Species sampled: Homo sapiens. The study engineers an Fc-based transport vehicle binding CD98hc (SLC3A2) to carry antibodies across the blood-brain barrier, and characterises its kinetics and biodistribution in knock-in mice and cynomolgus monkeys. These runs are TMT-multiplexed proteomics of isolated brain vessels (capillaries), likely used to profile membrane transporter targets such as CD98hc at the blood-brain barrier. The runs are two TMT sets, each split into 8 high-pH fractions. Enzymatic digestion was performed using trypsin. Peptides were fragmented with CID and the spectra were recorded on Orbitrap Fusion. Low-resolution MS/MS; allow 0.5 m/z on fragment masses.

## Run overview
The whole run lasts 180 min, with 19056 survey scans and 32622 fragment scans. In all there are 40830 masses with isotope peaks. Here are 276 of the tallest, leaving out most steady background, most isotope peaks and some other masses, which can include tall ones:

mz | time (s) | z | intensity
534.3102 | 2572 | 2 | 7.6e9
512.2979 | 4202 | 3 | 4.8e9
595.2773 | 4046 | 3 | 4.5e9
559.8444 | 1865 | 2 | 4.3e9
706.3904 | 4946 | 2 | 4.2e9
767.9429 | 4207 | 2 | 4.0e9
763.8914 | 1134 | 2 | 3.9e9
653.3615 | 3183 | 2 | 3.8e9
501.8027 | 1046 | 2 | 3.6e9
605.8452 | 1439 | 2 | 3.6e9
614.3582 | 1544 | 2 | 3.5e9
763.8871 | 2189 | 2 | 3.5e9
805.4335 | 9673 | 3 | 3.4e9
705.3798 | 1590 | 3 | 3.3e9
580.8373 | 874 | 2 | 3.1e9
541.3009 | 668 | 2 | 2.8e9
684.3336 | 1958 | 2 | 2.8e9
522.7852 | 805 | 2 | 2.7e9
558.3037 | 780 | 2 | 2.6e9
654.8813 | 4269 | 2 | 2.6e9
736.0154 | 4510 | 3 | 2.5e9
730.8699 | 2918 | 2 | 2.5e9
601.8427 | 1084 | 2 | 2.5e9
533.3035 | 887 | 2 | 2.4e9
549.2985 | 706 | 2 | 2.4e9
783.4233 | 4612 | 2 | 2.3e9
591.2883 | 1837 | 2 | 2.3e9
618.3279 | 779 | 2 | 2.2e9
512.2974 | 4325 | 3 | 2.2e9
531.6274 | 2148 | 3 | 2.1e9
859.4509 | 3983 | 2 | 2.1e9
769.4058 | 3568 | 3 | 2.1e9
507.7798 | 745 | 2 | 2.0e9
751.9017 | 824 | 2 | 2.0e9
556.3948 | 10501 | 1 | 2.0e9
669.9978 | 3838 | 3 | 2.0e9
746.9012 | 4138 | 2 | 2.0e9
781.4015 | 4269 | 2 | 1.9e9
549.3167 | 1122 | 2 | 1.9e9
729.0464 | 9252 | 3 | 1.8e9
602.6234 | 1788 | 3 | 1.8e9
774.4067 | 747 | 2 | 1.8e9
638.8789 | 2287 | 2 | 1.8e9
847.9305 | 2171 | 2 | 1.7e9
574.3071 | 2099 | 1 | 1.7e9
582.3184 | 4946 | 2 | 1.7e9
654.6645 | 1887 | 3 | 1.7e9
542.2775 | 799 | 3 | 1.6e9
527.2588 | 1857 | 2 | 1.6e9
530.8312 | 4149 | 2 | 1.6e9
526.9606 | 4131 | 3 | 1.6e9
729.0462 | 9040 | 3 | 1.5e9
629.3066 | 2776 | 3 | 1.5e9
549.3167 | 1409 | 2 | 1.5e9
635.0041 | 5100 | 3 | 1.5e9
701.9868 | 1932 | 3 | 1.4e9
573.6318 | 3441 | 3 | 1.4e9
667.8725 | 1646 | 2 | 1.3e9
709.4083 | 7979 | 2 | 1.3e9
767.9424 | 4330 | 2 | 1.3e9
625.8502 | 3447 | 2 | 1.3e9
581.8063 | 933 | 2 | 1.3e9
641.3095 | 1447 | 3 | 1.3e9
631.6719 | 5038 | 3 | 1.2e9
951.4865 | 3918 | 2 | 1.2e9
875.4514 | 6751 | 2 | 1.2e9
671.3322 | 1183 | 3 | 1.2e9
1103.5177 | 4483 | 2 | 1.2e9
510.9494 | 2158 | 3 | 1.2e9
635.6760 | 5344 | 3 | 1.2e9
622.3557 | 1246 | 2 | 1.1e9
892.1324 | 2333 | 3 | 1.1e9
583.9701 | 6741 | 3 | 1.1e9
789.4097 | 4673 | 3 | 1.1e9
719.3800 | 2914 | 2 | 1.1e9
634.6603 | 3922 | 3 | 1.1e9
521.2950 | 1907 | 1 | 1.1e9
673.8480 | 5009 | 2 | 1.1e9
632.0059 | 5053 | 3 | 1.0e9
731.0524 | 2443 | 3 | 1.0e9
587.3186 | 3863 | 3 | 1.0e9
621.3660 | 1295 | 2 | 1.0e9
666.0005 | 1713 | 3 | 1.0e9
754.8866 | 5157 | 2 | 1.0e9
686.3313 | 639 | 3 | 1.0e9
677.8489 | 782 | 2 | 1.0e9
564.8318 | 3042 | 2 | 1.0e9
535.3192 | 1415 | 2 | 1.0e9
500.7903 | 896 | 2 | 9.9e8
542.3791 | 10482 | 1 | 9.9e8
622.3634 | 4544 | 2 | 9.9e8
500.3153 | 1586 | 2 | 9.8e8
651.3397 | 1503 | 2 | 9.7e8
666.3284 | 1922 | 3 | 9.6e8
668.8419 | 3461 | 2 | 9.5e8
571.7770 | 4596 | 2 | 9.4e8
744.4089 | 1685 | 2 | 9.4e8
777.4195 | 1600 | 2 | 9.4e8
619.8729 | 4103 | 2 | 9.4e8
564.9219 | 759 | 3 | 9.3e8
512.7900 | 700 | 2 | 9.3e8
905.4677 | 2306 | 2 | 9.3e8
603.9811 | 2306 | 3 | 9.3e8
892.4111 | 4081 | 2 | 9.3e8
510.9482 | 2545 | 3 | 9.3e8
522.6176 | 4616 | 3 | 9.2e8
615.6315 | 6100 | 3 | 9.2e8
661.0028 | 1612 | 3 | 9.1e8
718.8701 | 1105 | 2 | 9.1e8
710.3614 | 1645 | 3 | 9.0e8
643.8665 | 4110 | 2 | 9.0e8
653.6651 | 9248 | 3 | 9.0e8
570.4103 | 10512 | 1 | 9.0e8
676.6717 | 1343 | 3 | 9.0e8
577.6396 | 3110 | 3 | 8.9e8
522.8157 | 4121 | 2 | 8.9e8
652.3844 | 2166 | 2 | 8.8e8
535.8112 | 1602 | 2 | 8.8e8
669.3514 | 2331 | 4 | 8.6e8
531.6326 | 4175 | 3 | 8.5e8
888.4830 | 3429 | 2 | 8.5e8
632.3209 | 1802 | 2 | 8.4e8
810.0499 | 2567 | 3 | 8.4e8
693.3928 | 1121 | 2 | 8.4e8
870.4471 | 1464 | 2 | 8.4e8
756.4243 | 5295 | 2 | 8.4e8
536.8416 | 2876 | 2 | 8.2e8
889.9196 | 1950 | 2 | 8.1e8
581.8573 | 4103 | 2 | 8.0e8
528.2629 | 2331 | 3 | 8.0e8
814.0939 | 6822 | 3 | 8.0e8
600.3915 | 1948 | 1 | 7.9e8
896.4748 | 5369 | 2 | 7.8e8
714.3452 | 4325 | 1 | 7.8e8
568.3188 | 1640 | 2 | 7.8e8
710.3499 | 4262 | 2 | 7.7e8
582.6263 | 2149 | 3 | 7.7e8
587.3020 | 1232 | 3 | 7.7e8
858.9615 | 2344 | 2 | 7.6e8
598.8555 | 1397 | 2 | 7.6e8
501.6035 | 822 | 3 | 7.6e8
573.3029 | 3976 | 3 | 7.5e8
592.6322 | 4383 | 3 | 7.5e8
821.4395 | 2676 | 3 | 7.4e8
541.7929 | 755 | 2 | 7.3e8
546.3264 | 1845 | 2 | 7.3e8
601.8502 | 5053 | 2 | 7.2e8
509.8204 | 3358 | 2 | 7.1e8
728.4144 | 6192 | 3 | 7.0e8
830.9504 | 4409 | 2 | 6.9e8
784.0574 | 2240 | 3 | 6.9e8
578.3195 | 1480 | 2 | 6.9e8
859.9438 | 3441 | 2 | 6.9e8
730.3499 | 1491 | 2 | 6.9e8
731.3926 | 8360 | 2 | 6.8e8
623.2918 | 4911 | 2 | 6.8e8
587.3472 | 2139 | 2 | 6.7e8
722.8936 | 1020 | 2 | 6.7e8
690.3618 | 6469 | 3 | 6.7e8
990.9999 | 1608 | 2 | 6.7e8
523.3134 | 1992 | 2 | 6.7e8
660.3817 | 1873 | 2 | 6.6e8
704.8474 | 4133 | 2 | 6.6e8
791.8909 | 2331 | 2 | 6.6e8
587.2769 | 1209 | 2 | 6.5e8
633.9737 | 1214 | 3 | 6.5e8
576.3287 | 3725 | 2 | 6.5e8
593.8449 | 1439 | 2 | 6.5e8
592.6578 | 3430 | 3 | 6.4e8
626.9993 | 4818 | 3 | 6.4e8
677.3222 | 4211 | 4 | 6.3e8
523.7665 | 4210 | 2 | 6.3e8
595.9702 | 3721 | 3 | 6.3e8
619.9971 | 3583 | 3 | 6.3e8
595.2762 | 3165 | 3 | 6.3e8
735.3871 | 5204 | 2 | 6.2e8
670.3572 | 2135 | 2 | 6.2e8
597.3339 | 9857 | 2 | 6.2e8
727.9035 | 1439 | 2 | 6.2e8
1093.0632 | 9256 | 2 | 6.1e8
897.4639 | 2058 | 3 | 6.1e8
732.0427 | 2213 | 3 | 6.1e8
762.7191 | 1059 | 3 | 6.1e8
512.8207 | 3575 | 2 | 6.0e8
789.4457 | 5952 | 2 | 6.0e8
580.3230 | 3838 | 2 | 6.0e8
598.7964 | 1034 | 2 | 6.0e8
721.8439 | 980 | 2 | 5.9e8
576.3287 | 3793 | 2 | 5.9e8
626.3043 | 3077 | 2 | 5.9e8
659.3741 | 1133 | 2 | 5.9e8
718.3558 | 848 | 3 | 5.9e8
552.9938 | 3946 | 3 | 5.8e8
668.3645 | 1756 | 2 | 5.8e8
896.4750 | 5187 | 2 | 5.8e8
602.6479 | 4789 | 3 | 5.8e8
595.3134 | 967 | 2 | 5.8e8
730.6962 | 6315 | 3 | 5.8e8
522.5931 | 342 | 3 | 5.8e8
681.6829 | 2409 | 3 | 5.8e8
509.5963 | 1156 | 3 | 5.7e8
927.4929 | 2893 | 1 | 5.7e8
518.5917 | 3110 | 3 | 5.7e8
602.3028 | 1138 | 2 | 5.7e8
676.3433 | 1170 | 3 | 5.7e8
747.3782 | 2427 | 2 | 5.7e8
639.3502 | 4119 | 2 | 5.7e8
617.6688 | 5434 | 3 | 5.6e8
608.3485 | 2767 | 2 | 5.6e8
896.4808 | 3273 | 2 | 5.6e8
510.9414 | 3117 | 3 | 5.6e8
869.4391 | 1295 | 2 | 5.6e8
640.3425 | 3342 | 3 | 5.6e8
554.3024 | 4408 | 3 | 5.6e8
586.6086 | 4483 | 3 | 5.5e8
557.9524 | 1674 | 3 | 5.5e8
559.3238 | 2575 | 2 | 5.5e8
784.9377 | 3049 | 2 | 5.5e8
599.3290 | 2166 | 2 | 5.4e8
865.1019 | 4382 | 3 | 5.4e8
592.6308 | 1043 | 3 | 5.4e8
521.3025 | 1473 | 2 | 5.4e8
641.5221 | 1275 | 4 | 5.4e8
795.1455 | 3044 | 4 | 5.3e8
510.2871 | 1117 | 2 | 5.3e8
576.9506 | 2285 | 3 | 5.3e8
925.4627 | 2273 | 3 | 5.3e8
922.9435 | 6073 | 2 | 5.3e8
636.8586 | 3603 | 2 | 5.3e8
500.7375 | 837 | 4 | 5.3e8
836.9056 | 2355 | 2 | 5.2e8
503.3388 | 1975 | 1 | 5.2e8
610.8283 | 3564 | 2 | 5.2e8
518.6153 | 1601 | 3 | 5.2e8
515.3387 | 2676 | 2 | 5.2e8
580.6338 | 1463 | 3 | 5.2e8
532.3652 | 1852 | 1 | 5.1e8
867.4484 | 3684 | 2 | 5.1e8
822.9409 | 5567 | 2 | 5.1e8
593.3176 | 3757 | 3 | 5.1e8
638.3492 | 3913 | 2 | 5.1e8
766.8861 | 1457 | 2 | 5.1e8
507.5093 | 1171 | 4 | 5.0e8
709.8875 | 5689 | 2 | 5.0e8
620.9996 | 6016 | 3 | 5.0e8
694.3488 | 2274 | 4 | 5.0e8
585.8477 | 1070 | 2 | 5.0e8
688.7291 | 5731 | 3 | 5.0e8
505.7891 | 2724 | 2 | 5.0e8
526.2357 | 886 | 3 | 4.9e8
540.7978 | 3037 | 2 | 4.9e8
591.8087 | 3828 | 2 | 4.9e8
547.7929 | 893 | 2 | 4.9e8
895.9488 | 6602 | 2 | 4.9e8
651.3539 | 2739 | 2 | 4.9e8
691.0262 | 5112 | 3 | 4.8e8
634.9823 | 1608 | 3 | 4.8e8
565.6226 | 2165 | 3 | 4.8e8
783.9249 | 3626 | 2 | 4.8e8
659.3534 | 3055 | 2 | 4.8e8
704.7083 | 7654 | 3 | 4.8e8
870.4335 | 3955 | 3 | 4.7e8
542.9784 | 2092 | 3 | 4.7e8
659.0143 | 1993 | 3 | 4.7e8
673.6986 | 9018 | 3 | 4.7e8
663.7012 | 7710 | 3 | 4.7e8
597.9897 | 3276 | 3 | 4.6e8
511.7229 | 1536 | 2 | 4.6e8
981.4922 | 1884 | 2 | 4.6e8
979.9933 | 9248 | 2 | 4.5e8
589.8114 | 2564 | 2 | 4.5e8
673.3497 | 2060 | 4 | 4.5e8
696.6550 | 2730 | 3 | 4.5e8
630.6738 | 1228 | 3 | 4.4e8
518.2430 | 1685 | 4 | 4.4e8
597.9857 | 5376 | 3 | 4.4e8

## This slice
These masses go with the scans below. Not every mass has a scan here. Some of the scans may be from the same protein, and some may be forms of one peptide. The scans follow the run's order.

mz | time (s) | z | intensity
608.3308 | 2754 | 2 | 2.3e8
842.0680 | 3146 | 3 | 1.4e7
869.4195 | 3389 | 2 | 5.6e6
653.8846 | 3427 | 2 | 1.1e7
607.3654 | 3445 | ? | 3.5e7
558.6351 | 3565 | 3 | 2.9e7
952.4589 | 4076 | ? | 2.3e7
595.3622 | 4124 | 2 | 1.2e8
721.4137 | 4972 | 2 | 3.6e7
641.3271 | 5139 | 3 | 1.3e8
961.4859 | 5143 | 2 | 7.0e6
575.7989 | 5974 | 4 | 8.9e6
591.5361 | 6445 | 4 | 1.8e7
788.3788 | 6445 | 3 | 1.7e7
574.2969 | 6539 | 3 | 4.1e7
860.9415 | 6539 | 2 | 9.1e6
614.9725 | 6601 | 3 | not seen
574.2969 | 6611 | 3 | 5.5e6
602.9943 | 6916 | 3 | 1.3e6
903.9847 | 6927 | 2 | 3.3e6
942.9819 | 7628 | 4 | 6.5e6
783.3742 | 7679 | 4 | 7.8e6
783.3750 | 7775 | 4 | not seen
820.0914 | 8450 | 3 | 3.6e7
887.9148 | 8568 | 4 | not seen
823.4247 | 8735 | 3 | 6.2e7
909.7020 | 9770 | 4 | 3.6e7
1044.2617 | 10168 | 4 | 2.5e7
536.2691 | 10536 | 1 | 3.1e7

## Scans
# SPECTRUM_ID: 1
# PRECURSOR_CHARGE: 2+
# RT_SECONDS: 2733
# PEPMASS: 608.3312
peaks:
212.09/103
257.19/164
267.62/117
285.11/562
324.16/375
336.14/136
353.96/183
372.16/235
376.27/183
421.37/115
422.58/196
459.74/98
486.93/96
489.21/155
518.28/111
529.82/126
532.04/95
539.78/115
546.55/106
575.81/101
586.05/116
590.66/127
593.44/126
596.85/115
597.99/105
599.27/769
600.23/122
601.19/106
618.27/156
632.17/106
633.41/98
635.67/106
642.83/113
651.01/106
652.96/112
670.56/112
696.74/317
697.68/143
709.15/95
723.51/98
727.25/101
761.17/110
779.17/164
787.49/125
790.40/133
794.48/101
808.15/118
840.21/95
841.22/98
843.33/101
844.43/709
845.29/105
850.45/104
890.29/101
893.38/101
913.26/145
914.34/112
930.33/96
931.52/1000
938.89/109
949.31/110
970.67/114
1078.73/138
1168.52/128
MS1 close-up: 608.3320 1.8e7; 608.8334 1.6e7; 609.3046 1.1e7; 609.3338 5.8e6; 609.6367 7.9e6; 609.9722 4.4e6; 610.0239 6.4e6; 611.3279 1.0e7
Ranking:
* HFSPEELK(+229.16) (confidence 98%)
From: Alpha-crystallin B chain (CRYAB, P02511)
Assigned peaks: 257.19: a2; 285.11: b2; 372.16: b3; 376.27: y1; 489.21: y2; 539.78: y7++; 599.27: p-H2O++; 618.27: y3; 727.25: b6; 844.43: y5; 845.29: y5 isotope; 931.52: y6; 1078.73: y7

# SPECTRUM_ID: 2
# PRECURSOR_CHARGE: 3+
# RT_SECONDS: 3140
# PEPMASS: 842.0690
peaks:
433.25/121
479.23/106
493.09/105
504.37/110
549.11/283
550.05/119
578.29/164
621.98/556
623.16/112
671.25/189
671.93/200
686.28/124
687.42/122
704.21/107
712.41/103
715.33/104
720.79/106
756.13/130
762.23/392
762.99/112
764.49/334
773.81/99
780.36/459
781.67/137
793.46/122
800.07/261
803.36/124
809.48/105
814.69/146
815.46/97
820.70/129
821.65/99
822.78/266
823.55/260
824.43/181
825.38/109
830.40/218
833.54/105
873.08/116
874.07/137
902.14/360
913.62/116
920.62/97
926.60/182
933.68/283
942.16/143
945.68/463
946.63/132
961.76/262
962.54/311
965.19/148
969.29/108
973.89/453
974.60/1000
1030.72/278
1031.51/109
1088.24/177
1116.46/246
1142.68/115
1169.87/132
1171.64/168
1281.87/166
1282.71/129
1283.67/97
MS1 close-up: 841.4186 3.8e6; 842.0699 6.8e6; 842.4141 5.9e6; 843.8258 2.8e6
Ranking:
* VSYDLGSGM(+15.99)ASVVSNQNHNDGK(+229.16) (confidence 99%)
From: Laminin subunit alpha-2 (LAMA2, P24043)
Assigned peaks: 433.25: y2; 578.29: b5; 621.98: y9++; 720.79: y11++; 764.49: y12++; 780.36: y20+++; 800.07: y13++; 902.14: y15++; 913.62: y6; 945.68: y16++; 973.89: y17++; 1030.72: y18++; 1088.24: y19++; 1169.87: y20++

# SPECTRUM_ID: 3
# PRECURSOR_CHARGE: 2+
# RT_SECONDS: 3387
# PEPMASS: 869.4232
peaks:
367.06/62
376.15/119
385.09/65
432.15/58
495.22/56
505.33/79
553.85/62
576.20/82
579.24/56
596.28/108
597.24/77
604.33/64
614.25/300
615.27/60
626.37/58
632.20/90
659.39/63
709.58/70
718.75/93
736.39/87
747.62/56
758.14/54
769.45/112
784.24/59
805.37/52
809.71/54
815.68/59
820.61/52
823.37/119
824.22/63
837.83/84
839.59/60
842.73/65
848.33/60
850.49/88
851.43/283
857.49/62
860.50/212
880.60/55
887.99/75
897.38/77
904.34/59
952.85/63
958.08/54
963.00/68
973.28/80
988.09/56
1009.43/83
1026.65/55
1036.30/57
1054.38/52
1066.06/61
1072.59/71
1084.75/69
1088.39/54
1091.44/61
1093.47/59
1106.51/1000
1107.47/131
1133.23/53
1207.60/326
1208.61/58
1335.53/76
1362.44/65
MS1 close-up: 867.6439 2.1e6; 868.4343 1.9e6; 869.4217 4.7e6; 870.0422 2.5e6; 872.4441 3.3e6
Ranking:
* EATTQTPWSC(+57.02)AEK(+229.16) (confidence 90%)
From: KN motif and ankyrin repeat domain-containing protein 3 (KANK3, Q6NY19)
Assigned peaks: 376.15: y1; 385.09: b4-H2O; 553.85: y7++; 576.20: y3; 614.25: b6-H2O; 632.20: b6; 718.75: y10++; 736.39: y4; 769.45: y11++; 823.37: y5; 824.22: y5 isotope; 860.50: p-H2O++; 897.38: b8-H2O; 1009.43: y6; 1106.51: y7; 1107.47: y7 isotope; 1207.60: y8; 1208.61: y8 isotope; 1335.53: y9; 1362.44: b12

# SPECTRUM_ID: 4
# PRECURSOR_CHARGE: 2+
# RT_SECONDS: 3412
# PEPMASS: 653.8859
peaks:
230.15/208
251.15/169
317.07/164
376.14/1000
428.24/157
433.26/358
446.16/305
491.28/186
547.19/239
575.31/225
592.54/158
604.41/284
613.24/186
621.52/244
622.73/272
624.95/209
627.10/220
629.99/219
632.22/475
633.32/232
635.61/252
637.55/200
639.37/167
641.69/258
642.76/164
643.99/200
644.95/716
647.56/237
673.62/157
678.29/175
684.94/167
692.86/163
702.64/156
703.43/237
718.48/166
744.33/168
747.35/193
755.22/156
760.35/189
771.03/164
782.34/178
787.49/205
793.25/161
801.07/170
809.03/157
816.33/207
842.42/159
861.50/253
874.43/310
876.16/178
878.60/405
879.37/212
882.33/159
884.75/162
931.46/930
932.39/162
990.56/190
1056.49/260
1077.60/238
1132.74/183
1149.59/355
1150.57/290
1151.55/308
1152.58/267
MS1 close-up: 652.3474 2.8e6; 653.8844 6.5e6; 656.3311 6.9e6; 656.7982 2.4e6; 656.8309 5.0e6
Ranking:
* (+229.16)-SETGVLDK(+229.16) (confidence 99%)
From: Volume-regulated anion channel subunit LRRC8A (LRRC8A, Q8IWT6)
Assigned peaks: 317.07: b1; 376.14: y1; 428.24: b2-H2O; 446.16: b2; 491.28: y2; 547.19: b3; 604.41: y3; 644.95: p-H2O++; 703.43: y4 or b5; 760.35: y5; 816.33: b6; 861.50: y6; 931.46: b7; 932.39: b7 isotope; 990.56: y7

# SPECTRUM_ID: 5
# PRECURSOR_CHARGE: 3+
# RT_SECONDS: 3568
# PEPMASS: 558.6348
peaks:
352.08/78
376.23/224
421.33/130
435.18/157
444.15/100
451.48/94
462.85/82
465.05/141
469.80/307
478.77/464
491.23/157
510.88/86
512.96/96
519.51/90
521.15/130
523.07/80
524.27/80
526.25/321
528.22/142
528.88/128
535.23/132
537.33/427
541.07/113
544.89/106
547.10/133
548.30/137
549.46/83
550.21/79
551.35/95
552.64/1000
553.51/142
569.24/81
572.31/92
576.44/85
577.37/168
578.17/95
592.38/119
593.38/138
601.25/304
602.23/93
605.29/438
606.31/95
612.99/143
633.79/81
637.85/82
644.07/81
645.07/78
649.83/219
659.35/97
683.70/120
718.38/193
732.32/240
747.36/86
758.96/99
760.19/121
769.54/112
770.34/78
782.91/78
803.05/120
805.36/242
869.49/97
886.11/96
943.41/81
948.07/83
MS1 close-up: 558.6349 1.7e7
Ranking:
* (+229.16)-EIEMHSINDK(+229.16) (confidence 99%)
From: 3-ketodihydrosphingosine reductase (KDSR, Q06136)
Assigned peaks: 376.23: y1; 435.18: b5++; 469.80: b6-H2O++; 478.77: b6++; 491.23: y2; 526.25: b7-H2O++; 535.23: b7++; 537.33: y7++; 552.64: p-H2O+++; 592.38: b8++; 601.25: b3; 602.23: b3 isotope; 605.29: y3; 606.31: y3 isotope; 718.38: y4; 732.32: b4; 805.36: y5

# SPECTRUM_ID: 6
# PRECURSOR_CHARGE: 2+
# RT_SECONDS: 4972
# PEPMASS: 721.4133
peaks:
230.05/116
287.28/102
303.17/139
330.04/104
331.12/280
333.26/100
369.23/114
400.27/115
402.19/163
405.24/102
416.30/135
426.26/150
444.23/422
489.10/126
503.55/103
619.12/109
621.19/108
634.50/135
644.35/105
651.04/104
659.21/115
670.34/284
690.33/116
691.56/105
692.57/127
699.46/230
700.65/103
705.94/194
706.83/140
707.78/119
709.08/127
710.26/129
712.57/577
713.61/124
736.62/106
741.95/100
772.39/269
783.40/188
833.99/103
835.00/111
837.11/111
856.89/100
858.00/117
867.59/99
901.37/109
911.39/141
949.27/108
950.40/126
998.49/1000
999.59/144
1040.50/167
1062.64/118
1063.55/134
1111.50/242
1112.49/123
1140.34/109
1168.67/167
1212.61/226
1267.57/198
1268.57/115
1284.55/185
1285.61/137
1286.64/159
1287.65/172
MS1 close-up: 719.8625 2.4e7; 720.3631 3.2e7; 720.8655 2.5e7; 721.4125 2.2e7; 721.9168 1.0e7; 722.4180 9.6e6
Ranking:
* (+229.16)-TLPELQEQVR (confidence 99%)
From: KN motif and ankyrin repeat domain-containing protein 3 (KANK3, Q6NY19)
Assigned peaks: 303.17: a1; 331.12: b1; 402.19: y3; 416.30: a2; 426.26: b2-H2O; 444.23: b2; 659.21: y5; 670.34: b4; 712.57: p-H2O++; 772.39: y6; 783.40: b5; 901.37: y7; 911.39: b6; 998.49: y8; 999.59: y8 isotope; 1040.50: b7; 1111.50: y9; 1112.49: y9 isotope; 1168.67: b8; 1267.57: b9; 1268.57: b9 isotope

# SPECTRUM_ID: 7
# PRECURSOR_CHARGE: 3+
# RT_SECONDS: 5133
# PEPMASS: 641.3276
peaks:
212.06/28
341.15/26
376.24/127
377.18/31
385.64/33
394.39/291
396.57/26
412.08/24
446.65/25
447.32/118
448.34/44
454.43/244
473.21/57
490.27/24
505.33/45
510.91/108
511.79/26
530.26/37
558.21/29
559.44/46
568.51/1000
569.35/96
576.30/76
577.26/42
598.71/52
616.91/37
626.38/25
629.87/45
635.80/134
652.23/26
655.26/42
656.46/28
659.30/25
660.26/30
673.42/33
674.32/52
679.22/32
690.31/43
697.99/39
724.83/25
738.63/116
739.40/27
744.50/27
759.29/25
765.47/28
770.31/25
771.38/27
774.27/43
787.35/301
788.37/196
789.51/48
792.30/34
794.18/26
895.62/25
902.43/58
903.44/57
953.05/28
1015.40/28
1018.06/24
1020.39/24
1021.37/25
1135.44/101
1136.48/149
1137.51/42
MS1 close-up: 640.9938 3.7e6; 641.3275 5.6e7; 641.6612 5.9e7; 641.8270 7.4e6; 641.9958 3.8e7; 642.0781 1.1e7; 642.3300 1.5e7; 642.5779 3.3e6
Ranking:
* (+229.16)-DFYHDLDPNEAK(+229.16) (confidence 99%)
From: Heat shock 70 kDa protein 12A (HSPA12A, O43301)
Assigned peaks: 376.24: y1; 377.18: y1 isotope; 394.39: y5++; 447.32: y2; 448.34: y2 isotope; 454.43: b5++; 510.91: b6++; 568.51: b7++; 576.30: y3; 616.91: b8++; 655.26: b3; 690.31: y4; 738.63: b10++; 787.35: y5; 788.37: y5 isotope; 792.30: b4; 902.43: y6; 1020.39: b6; 1135.44: b7

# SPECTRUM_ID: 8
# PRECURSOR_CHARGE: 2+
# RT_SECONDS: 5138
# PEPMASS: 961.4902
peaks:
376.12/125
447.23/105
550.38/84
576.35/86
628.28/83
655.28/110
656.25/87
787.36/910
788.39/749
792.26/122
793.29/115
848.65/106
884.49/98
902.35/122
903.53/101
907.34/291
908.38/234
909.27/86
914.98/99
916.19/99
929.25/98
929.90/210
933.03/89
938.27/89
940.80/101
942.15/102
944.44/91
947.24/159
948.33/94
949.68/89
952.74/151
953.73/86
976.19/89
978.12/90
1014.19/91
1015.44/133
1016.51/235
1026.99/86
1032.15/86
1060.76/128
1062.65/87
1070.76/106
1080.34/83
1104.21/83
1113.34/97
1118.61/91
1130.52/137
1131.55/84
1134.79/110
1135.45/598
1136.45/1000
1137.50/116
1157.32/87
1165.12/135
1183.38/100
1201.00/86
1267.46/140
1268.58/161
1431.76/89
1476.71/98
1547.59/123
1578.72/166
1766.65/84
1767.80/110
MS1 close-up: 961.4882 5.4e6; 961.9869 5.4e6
The same neutral mass as scan 7, at another charge and at about the same time. Shared peaks include that scan's b3, b4, b7, y1, y2, y3, y5 and y6.
Ranking:
* (+229.16)-DFYHDLDPNEAK(+229.16) (confidence 99%)
From: Heat shock 70 kDa protein 12A (HSPA12A, O43301)
Assigned peaks: 376.12: y1; 447.23: y2; 576.35: y3; 655.28: b3; 787.36: y5; 792.26: b4; 902.35: y6; 907.34: b5; 1015.44: y7; 1130.52: y8; 1131.55: y8 isotope; 1135.45: b7; 1267.46: y9

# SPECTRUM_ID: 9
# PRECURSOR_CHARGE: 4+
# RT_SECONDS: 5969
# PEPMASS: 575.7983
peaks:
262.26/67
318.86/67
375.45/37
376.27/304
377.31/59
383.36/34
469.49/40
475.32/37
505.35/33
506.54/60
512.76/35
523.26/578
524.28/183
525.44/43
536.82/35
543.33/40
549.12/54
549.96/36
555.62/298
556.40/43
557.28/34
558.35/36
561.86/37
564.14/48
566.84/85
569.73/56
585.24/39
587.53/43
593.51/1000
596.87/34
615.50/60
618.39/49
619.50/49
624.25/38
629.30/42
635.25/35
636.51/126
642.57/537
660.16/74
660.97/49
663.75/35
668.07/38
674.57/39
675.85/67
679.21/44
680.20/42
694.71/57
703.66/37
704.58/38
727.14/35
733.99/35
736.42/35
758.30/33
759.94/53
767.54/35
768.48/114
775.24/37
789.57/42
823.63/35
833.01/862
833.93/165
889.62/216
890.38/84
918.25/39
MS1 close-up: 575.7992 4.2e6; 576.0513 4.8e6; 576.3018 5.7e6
Ranking:
* STHEFLHEVPAASEEIFK(+229.16) (confidence 99%)
From: Vacuolar protein sorting-associated protein 16 homolog (VPS16, Q9H269)
Assigned peaks: 376.27: y1; 377.31: y1 isotope; 523.26: y2; 524.28: y2 isotope; 555.62: b15+++; 593.51: b16+++; 636.51: y3; 642.57: b17+++; 768.48: b14++; 833.01: b15++; 889.62: b16++

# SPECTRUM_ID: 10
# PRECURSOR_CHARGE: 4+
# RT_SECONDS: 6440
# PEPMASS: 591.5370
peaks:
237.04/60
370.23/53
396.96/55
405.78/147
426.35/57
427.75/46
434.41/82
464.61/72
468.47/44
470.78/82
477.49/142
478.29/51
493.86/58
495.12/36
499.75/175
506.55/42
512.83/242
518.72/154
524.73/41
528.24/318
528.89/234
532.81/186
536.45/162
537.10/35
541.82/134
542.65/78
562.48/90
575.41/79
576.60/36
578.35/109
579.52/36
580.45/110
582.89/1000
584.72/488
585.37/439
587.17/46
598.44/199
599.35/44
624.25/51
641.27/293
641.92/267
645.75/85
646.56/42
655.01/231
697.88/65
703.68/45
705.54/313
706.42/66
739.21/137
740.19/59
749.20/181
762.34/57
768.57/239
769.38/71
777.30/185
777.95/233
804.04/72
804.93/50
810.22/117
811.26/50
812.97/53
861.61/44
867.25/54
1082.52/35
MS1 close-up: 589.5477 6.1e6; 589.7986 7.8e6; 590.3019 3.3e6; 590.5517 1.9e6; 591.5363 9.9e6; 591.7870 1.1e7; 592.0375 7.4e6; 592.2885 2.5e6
Ranking:
* ADC(+57.02)SVLGLHTLLALC(+57.02)SPGC(+57.02)YR (confidence 98%)
From: Protein PRR14L (PRR14L, Q5THK1)
Assigned peaks: 370.23: y6++; 477.49: b9++; 518.72: b10-H2O++; 528.24: b10++; 584.72: b11++; 641.27: b12++; 705.54: y12++; 739.21: y6; 740.19: y6 isotope; 812.97: b15++

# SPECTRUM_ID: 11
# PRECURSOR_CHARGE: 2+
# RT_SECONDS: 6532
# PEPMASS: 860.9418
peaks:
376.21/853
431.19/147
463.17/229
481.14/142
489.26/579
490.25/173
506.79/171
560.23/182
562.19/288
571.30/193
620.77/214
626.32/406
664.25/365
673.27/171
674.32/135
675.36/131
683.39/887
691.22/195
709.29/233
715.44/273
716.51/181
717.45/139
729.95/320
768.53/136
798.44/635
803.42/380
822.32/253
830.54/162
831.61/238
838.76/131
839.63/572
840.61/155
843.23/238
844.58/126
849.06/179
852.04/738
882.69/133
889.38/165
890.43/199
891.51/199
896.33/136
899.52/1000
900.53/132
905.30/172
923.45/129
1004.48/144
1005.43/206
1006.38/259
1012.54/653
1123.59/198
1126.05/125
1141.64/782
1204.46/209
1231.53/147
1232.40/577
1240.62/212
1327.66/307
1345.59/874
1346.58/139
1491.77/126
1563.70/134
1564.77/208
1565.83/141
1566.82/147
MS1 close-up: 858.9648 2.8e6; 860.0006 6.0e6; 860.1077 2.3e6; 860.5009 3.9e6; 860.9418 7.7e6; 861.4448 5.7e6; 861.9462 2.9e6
Ranking:
* DFMSVELTDGHIK(+229.16) (confidence 99%)
From: Laminin subunit alpha-2 (LAMA2, P24043)
Assigned peaks: 376.21: y1; 463.17: b4-H2O; 481.14: b4; 489.26: y2; 490.25: y2 isotope; 506.79: y7++; 562.19: b5-H2O; 571.30: y8++; 620.77: y9++; 626.32: y3; 664.25: y10++; 673.27: b12++; 683.39: y4; 691.22: b6-H2O; 709.29: b6; 729.95: y11++; 798.44: y5; 803.42: y12++; 822.32: b7; 852.04: p-H2O++; 899.52: y6; 900.53: y6 isotope; 905.30: b8-H2O; 923.45: b8; 1012.54: y7; 1123.59: y8-H2O; 1141.64: y8; 1204.46: a11; 1232.40: b11; 1240.62: y9; 1327.66: y10; 1345.59: b12; 1346.58: b12 isotope

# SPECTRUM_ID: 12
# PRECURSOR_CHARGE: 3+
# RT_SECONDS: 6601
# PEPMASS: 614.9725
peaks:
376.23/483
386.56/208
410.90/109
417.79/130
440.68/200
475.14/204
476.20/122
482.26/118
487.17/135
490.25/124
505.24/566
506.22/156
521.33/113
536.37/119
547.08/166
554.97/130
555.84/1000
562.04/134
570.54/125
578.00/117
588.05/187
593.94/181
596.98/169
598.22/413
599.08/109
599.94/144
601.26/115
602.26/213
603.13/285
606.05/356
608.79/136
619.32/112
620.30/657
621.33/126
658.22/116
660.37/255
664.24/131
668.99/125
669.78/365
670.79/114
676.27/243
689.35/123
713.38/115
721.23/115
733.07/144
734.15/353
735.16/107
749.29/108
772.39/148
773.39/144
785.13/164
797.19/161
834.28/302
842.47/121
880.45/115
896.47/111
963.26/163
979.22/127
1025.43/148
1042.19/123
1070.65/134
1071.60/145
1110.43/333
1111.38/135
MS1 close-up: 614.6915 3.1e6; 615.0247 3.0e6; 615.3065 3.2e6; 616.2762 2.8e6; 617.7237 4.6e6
Ranking:
* (+229.16)-MDGMGIEM(+15.99)IDEK(+229.16) (confidence 99%)
From: Laminin subunit alpha-2 (LAMA2, P24043)
Assigned peaks: 376.23: y1; 417.79: b6++; 482.26: b7++; 505.24: y2 or a3; 555.84: b8++; 562.04: y7++; 602.26: y3-H2O; 620.30: y3; 621.33: y3 isotope; 664.24: b4; 669.78: b10++; 721.23: b5; 734.15: b11++; 834.28: b6; 880.45: y5; 1110.43: b8; 1111.38: b8 isotope

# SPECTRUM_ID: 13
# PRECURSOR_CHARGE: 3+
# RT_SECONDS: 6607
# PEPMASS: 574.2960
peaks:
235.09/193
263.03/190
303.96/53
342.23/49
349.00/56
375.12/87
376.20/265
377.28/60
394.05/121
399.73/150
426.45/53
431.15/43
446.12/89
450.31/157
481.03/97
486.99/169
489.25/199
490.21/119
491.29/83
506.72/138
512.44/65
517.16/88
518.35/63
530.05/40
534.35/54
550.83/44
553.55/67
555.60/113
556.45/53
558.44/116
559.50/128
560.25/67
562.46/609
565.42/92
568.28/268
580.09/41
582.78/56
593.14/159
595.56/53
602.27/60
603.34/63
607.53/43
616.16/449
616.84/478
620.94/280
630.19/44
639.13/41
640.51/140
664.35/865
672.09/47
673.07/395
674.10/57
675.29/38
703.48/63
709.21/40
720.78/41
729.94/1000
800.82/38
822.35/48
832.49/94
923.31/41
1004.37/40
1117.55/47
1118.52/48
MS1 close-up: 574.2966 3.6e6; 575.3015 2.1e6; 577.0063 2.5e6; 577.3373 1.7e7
The same neutral mass as scan 11, in a different charge state. Shared peaks include that scan's b8, b12++, y1, y2, y7++, y9++, y10++ and y11++.
Ranking:
* DFMSVELTDGHIK(+229.16) (confidence 99%)
From: Laminin subunit alpha-2 (LAMA2, P24043)
Assigned peaks: 235.09: a2; 263.03: b2; 342.23: y4++; 376.20: y1; 377.28: y1 isotope; 394.05: b3; 399.73: y5++; 450.31: y6++; 481.03: b4; 486.99: y11+++; 489.25: y2; 506.72: y7++; 562.46: y8-H2O++; 568.28: p-H2O+++; 580.09: b5; 616.84: b11++; 620.94: y9++; 664.35: y10++; 673.07: b12++; 709.21: b6; 729.94: y11++; 822.35: b7; 923.31: b8

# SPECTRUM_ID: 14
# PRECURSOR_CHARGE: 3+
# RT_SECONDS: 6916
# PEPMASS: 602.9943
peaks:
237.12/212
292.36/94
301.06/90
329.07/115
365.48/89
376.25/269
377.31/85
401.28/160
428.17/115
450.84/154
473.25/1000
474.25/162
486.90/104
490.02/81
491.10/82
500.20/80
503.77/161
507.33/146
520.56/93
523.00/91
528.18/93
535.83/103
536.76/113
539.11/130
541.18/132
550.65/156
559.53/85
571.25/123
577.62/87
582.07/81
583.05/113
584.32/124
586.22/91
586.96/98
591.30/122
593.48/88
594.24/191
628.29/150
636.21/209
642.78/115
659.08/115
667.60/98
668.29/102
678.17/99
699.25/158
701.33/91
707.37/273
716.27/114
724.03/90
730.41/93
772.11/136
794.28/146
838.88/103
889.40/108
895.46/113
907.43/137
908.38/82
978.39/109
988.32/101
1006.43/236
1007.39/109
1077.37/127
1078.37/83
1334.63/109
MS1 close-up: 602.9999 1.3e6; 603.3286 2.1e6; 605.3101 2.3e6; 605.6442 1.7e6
Ranking:
* TYEEIASLVAEQPK(+229.16) (confidence 99%)
From: Sorting nexin-9 (SNX9, Q9Y5X1)
Assigned peaks: 237.12: y2++ or a2; 376.25: y1; 377.31: y1 isotope; 401.28: y5++; 450.84: y6++; 473.25: y2; 474.25: y2 isotope; 503.77: b9++; 507.33: y7++; 539.11: b10++; 584.32: y3-NH3; 586.22: y9++; 636.21: b5; 642.78: y10++; 668.29: b12++; 716.27: b13++; 730.41: y4; 772.11: y12++; 794.28: b7; 889.40: b8-H2O; 907.43: b8; 908.38: b8 isotope; 1006.43: b9; 1007.39: b9 isotope; 1334.63: b12

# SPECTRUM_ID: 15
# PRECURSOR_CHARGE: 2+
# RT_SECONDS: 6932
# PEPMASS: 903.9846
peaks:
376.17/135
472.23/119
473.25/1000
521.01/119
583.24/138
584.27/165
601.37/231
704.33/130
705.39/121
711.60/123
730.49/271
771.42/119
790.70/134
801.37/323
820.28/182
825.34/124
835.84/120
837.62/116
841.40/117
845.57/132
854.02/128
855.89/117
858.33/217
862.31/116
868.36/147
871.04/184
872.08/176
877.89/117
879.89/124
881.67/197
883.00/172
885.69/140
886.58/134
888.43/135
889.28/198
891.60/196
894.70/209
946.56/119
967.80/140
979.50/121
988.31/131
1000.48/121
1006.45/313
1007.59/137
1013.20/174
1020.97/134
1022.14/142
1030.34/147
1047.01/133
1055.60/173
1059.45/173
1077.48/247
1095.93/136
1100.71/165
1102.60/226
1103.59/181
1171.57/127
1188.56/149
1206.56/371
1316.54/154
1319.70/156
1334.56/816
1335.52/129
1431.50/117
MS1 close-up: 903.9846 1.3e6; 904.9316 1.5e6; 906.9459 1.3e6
Same neutral mass as scan 14, at another charge and at about the same time. Recurring here: that scan's b9, b12, y2 and y4.
Ranking:
* TYEEIASLVAEQPK(+229.16) (confidence 99%)
From: Sorting nexin-9 (SNX9, Q9Y5X1)
Assigned peaks: 376.17: y1 or b3-H2O; 473.25: y2; 583.24: y3-H2O; 584.27: y3-NH3; 601.37: y3; 730.49: y4; 801.37: y5; 889.28: b8-H2O; 1006.45: b9; 1007.59: b9 isotope; 1059.45: b10-H2O; 1077.48: b10; 1100.71: y8; 1171.57: y9; 1188.56: b11-H2O; 1206.56: b11; 1316.54: b12-H2O; 1334.56: b12; 1335.52: b12 isotope; 1431.50: b13

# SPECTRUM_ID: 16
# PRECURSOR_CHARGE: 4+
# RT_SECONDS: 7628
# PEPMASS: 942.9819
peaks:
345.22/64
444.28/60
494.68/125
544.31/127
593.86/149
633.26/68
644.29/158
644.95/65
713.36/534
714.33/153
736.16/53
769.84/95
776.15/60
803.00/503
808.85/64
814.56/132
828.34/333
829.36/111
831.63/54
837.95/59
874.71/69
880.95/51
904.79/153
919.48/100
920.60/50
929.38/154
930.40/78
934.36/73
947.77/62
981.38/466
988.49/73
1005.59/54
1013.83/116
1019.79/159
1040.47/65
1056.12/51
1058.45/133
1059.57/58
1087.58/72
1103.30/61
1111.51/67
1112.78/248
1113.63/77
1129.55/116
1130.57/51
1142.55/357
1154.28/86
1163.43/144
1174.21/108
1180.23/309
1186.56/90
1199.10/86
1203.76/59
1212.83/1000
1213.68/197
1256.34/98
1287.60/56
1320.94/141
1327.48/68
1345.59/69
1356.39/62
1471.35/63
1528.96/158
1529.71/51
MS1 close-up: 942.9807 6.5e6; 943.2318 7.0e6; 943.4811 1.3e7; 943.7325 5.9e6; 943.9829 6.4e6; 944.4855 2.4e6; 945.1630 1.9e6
Ranking:
* (+229.16)-ATGSAQDGAVVTPSRPLGDTLTVSEAETDPGDVLGR (confidence 99%)
From: Rho guanine nucleotide exchange factor 12 (ARHGEF12, Q9NZN5)
Assigned peaks: 345.22: y3; 444.28: y4; 494.68: b9++; 544.31: b10++; 593.86: b11++; 644.29: b12++; 713.36: y7; 714.33: y7 isotope; 814.56: b15++; 828.34: y8; 829.36: y8 isotope; 919.48: b17++; 929.38: y9; 930.40: y9 isotope; 988.49: b9; 1005.59: b19++; 1040.47: y10-H2O; 1056.12: b20++; 1058.45: y10; 1059.57: y10 isotope; 1087.58: b10; 1111.51: y11-H2O; 1112.78: b21++; 1129.55: y11; 1130.57: y11 isotope; 1154.28: b22-H2O++; 1163.43: b22++; 1186.56: b11; 1203.76: b23-H2O++; 1212.83: b23++; 1256.34: b24++; 1287.60: b12; 1320.94: b25++; 1327.48: y13-H2O; 1345.59: y13; 1356.39: b26++; 1471.35: b28++; 1528.96: b29++

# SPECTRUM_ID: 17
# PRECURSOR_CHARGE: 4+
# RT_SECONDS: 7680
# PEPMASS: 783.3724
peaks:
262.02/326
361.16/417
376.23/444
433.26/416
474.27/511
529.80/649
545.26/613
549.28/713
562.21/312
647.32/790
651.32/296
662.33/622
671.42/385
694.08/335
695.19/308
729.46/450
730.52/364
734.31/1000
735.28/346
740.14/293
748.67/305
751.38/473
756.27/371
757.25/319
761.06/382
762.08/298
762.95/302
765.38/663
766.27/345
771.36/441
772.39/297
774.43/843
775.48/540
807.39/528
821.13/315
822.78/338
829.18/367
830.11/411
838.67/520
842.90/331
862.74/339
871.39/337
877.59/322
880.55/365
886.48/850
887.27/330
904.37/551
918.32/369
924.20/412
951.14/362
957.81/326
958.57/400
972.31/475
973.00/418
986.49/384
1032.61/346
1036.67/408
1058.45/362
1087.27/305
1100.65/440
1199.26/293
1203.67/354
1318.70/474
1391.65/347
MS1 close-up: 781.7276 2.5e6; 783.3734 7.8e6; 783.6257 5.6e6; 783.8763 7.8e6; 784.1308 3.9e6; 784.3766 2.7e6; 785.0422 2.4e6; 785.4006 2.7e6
Ranking:
* (+229.16)-GC(+57.02)TVSPQVEDSEGTIQFDGEGYALVSR (confidence 99%)
From: Laminin subunit alpha-2 (LAMA2, P24043)
Assigned peaks: 262.02: y2; 361.16: y3; 474.27: y4; 545.26: y5; 647.32: b4; 734.31: b5; 735.28: b5 isotope; 765.38: y7; 766.27: y7 isotope; 807.39: y15++; 871.39: y16++; 972.31: y18++; 1058.45: b8; 1199.26: y22++

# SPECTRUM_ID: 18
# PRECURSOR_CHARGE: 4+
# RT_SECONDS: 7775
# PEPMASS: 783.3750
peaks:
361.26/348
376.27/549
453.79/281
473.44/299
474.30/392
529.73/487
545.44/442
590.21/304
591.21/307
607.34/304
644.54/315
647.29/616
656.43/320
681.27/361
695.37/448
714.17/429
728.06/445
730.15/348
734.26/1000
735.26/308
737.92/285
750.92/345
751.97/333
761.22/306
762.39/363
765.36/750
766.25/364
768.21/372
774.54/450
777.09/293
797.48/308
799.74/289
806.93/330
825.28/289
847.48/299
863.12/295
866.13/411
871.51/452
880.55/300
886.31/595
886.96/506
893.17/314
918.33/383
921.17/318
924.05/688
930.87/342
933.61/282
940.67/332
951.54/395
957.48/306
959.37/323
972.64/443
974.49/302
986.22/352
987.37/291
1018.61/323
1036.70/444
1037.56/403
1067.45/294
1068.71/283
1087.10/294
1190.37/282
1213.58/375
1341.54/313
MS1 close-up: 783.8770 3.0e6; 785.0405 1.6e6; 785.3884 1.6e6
Same precursor as scan 17, but 2 min later. The peaks in common include scan 17's b4, y3, y4, y5, y7, y15++, y16++ and y18++.
Ranking:
* (+229.16)-GC(+57.02)TVSPQVEDSEGTIQFDGEGYALVSR (confidence 99%)
From: Laminin subunit alpha-2 (LAMA2, P24043)
Assigned peaks: 361.26: y3; 474.30: y4; 545.44: y5; 647.29: b4; 728.06: y13++; 765.36: y7; 766.25: y7 isotope; 806.93: y15++; 871.51: y16++; 951.54: y9; 959.37: b16++ or b7; 972.64: y18++; 1190.37: y22-H2O++ or y22-NH3++; 1213.58: y11; 1341.54: y12

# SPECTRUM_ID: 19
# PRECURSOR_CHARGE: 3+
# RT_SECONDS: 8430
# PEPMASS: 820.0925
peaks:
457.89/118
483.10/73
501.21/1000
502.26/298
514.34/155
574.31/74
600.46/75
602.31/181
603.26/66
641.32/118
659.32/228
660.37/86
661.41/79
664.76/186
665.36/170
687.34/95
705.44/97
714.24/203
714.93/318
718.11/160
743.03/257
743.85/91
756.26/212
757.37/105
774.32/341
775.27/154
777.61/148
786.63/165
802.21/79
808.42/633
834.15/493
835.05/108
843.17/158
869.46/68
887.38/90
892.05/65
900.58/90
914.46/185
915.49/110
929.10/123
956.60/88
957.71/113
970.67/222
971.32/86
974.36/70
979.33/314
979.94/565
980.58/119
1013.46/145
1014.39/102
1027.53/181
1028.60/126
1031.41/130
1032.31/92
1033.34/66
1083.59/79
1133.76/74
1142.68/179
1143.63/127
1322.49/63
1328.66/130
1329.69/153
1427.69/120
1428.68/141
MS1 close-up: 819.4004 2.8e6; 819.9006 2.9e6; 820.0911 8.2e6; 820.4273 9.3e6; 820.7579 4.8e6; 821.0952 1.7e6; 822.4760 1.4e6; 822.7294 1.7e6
Ranking:
* (+229.16)-SEGALQVLDGEVGSLDGTPQTR (confidence 99%)
From: KN motif and ankyrin repeat domain-containing protein 3 (KANK3, Q6NY19)
Assigned peaks: 483.10: y4-H2O; 501.21: y4; 502.26: y4 isotope; 574.31: b4; 600.46: b10++; 602.31: y5; 603.26: y5 isotope; 641.32: y6-H2O; 659.32: y6; 660.37: y6 isotope; 664.76: b11++; 687.34: b5; 705.44: b12-H2O++; 714.24: b12++; 743.03: b13++; 774.32: y7; 775.27: y7 isotope; 786.63: b14++; 834.15: b15-H2O++; 843.17: b15++; 869.46: y8-H2O; 887.38: y8; 900.58: b16++; 914.46: b7; 915.49: b7 isotope; 929.10: b17++; 970.67: b18-H2O++; 974.36: y9; 979.94: b18++; 1013.46: y10-H2O; 1027.53: b8; 1028.60: b8 isotope; 1031.41: y10; 1032.31: y10 isotope; 1133.76: b21-H2O++; 1142.68: b9 or b21++; 1328.66: b11; 1427.69: b12

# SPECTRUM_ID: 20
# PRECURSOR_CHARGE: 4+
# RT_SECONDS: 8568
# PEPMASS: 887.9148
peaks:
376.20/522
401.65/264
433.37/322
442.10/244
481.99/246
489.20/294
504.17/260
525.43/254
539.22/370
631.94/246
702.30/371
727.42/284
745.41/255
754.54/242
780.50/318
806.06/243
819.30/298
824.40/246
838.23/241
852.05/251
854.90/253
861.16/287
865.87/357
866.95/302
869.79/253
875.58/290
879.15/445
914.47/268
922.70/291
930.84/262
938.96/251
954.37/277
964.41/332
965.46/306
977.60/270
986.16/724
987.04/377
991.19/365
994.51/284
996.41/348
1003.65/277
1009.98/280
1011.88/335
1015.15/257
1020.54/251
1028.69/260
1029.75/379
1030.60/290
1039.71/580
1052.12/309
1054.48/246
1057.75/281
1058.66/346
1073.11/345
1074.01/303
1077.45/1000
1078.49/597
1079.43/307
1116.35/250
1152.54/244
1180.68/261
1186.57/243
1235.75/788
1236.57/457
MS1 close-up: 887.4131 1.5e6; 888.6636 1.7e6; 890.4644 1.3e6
Ranking:
* (+229.16)-NC(+57.02)EAPYIPEVSSPTDTSNFDVDDDC(+57.02)LK(+229.16) as its M+2 isotope (confidence 85%)
From: Serine/threonine-protein kinase MRCK alpha (CDC42BPA, Q5VT25)
Assigned peaks: 376.20: y1; 489.20: y2; 504.17: b2; 879.15: y5 or b14-H2O++; 964.41: b6; 986.16: y15++; 994.51: y6; 996.41: b16++; 1029.75: y16++; 1039.71: b17++; 1073.11: y17++; 1077.45: b7; 1078.49: b7 isotope; 1235.75: y20++

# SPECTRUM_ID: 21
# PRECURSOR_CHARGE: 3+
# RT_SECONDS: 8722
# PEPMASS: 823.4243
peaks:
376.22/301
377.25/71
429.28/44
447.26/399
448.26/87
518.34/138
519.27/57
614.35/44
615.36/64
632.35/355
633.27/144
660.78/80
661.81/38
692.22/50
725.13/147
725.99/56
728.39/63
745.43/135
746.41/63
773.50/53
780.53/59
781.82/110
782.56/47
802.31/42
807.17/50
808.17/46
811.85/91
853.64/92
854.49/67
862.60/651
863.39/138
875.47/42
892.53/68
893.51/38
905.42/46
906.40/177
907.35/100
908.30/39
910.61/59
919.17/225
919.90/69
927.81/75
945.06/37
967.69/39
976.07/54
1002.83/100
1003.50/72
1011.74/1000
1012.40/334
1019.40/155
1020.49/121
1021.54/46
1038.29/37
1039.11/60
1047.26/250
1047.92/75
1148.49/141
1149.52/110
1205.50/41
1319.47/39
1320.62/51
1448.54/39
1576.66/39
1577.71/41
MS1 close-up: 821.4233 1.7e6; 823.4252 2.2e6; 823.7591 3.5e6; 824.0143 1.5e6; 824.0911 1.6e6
Ranking:
* (+229.16)-TDALDQFERSPSC(+57.02)TPASK(+229.16) (confidence 99%)
From: Serine/threonine-protein kinase MRCK alpha (CDC42BPA, Q5VT25)
Assigned peaks: 376.22: y1; 377.25: y1 isotope; 614.35: y4-NH3; 660.78: y10++; 725.13: y11++; 745.43: b5 or b11++; 853.64: y13-H2O++; 862.60: y13++; 875.47: y6-NH3; 892.53: y6; 893.51: y6 isotope; 1011.74: y16++; 1047.26: b17++; 1319.47: y10; 1448.54: y11; 1576.66: b12

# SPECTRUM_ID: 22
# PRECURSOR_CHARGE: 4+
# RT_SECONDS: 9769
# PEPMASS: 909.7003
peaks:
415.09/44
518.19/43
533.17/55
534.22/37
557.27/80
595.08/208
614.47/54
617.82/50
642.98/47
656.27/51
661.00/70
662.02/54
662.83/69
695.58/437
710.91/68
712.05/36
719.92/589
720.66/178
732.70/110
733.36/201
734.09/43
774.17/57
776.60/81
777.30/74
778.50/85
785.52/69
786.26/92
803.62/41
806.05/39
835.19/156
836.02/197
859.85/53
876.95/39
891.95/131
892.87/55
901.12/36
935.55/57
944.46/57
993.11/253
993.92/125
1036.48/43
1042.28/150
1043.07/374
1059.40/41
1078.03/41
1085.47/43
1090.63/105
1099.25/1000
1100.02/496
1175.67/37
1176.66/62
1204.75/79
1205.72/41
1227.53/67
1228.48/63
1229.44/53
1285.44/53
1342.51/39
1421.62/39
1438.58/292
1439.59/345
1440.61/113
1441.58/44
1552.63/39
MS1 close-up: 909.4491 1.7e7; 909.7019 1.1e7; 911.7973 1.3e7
Ranking:
* (+229.16)-DNPHFENGETSIVISDVLPGGPADGLLQENDR as its M+1 isotope (confidence 85%)
From: Tight junction protein 2 (TJP2, Q9UDY2)
Assigned peaks: 533.17: y4; 614.47: y11++; 642.98: y12++; 719.92: y14++; 776.60: y15++; 786.26: b12++; 835.19: b13++; 891.95: b14++; 935.55: b15++; 944.46: y8; 993.11: b16++; 1042.28: b17++ or y9-NH3; 1059.40: y9; 1099.25: b18++; 1204.75: b21++; 1227.53: y11; 1228.48: y11 isotope; 1421.62: y14-NH3; 1438.58: y14; 1439.59: b11-H2O; 1440.61: b11-H2O isotope; 1552.63: b12-H2O

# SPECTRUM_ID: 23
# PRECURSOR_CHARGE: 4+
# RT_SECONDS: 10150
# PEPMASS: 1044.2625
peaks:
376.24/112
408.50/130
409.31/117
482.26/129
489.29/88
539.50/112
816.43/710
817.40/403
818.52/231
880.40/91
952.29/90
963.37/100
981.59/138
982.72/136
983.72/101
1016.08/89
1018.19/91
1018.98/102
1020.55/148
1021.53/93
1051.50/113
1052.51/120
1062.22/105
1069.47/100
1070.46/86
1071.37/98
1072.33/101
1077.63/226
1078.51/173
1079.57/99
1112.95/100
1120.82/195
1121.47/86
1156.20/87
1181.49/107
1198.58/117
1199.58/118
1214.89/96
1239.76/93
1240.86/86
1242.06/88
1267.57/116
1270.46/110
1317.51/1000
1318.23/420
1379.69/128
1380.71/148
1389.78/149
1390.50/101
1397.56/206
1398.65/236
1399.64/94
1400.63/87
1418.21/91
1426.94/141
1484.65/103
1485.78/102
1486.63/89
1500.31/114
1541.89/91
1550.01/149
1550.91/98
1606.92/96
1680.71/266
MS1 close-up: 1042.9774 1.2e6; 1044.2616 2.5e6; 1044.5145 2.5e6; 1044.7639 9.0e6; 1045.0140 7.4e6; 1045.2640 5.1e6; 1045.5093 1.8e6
Ranking:
* IELTVDGNQVEAQSPNPASTSADTNDPVFVGGFPDDLK(+229.16) (confidence 90%)
From: Laminin subunit alpha-2 (LAMA2, P24043)
Assigned peaks: 376.24: y1; 482.26: y6++; 489.29: y2; 539.50: y8++; 816.43: y5; 817.40: y5 isotope; 963.37: y6; 1020.55: y7; 1021.53: y7 isotope; 1051.50: b10-H2O; 1052.51: b10-NH3; 1062.22: y18++; 1069.47: b10; 1070.46: b10 isotope; 1077.63: y8; 1078.51: y8 isotope; 1156.20: y20++; 1198.58: b11; 1270.46: b25++; 1379.69: b13-H2O; 1397.56: b13; 1484.65: b14; 1485.78: b14 isotope

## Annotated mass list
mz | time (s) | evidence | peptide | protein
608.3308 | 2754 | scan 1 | HFSPEELK(+229.16) | CRYAB
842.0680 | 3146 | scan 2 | VSYDLGSGM(+15.99)ASVVSNQNHNDGK(+229.16) | LAMA2
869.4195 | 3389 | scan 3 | EATTQTPWSC(+57.02)AEK(+229.16) | KANK3
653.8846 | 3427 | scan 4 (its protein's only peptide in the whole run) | (+229.16)-SETGVLDK(+229.16) | LRRC8A (rests on one peptide)
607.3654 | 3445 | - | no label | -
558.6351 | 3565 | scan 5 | (+229.16)-EIEMHSINDK(+229.16) | KDSR
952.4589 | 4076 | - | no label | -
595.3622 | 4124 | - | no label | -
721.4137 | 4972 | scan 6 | (+229.16)-TLPELQEQVR | KANK3
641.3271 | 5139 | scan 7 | (+229.16)-DFYHDLDPNEAK(+229.16) | HSPA12A
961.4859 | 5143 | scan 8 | (+229.16)-DFYHDLDPNEAK(+229.16) | HSPA12A
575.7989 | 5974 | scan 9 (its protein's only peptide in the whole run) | STHEFLHEVPAASEEIFK(+229.16) | VPS16 (rests on one peptide)
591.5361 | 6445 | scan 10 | ADC(+57.02)SVLGLHTLLALC(+57.02)SPGC(+57.02)YR | PRR14L
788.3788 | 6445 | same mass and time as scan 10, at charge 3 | ADC(+57.02)SVLGLHTLLALC(+57.02)SPGC(+57.02)YR | PRR14L
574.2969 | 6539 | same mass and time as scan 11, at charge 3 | DFMSVELTDGHIK(+229.16) | LAMA2
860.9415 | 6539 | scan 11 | DFMSVELTDGHIK(+229.16) | LAMA2
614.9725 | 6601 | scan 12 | (+229.16)-MDGMGIEM(+15.99)IDEK(+229.16) | LAMA2
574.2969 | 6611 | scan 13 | DFMSVELTDGHIK(+229.16) | LAMA2
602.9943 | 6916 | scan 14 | TYEEIASLVAEQPK(+229.16) | SNX9
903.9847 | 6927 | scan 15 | TYEEIASLVAEQPK(+229.16) | SNX9
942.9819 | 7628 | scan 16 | (+229.16)-ATGSAQDGAVVTPSRPLGDTLTVSEAETDPGDVLGR | ARHGEF12
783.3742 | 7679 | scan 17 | (+229.16)-GC(+57.02)TVSPQVEDSEGTIQFDGEGYALVSR | LAMA2
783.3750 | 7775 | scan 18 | (+229.16)-GC(+57.02)TVSPQVEDSEGTIQFDGEGYALVSR | LAMA2
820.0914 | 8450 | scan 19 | (+229.16)-SEGALQVLDGEVGSLDGTPQTR | KANK3
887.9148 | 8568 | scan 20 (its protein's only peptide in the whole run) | (+229.16)-NC(+57.02)EAPYIPEVSSPTDTSNFDVDDDC(+57.02)LK(+229.16) as its M+2 isotope | CDC42BPA (rests on one peptide)
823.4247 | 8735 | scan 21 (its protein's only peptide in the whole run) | (+229.16)-TDALDQFERSPSC(+57.02)TPASK(+229.16) | CDC42BPA (rests on one peptide)
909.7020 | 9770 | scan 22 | (+229.16)-DNPHFENGETSIVISDVLPGGPADGLLQENDR as its M+1 isotope | TJP2
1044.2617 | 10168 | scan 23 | IELTVDGNQVEAQSPNPASTSADTNDPVFVGGFPDDLK(+229.16) | LAMA2
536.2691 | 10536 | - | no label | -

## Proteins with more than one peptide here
- Scans 2, 11, 12, 13, 17, 18 and 23: 5 peptides of Laminin subunit alpha-2 (LAMA2, P24043). These scans cover residues 2327-2353, 2387-2421, 2985-2996 and 3037-3074 of its 3122 residues.
- Scans 3, 6 and 19: 3 peptides of KN motif and ankyrin repeat domain-containing protein 3 (KANK3, Q6NY19). These scans cover residues 206-215, 280-301 and 399-411 of its 821 residues.
- Scans 20 and 21: 2 peptides of Serine/threonine-protein kinase MRCK alpha (CDC42BPA, Q5VT25). These scans cover residues 353-379 and 961-978 of its 1732 residues.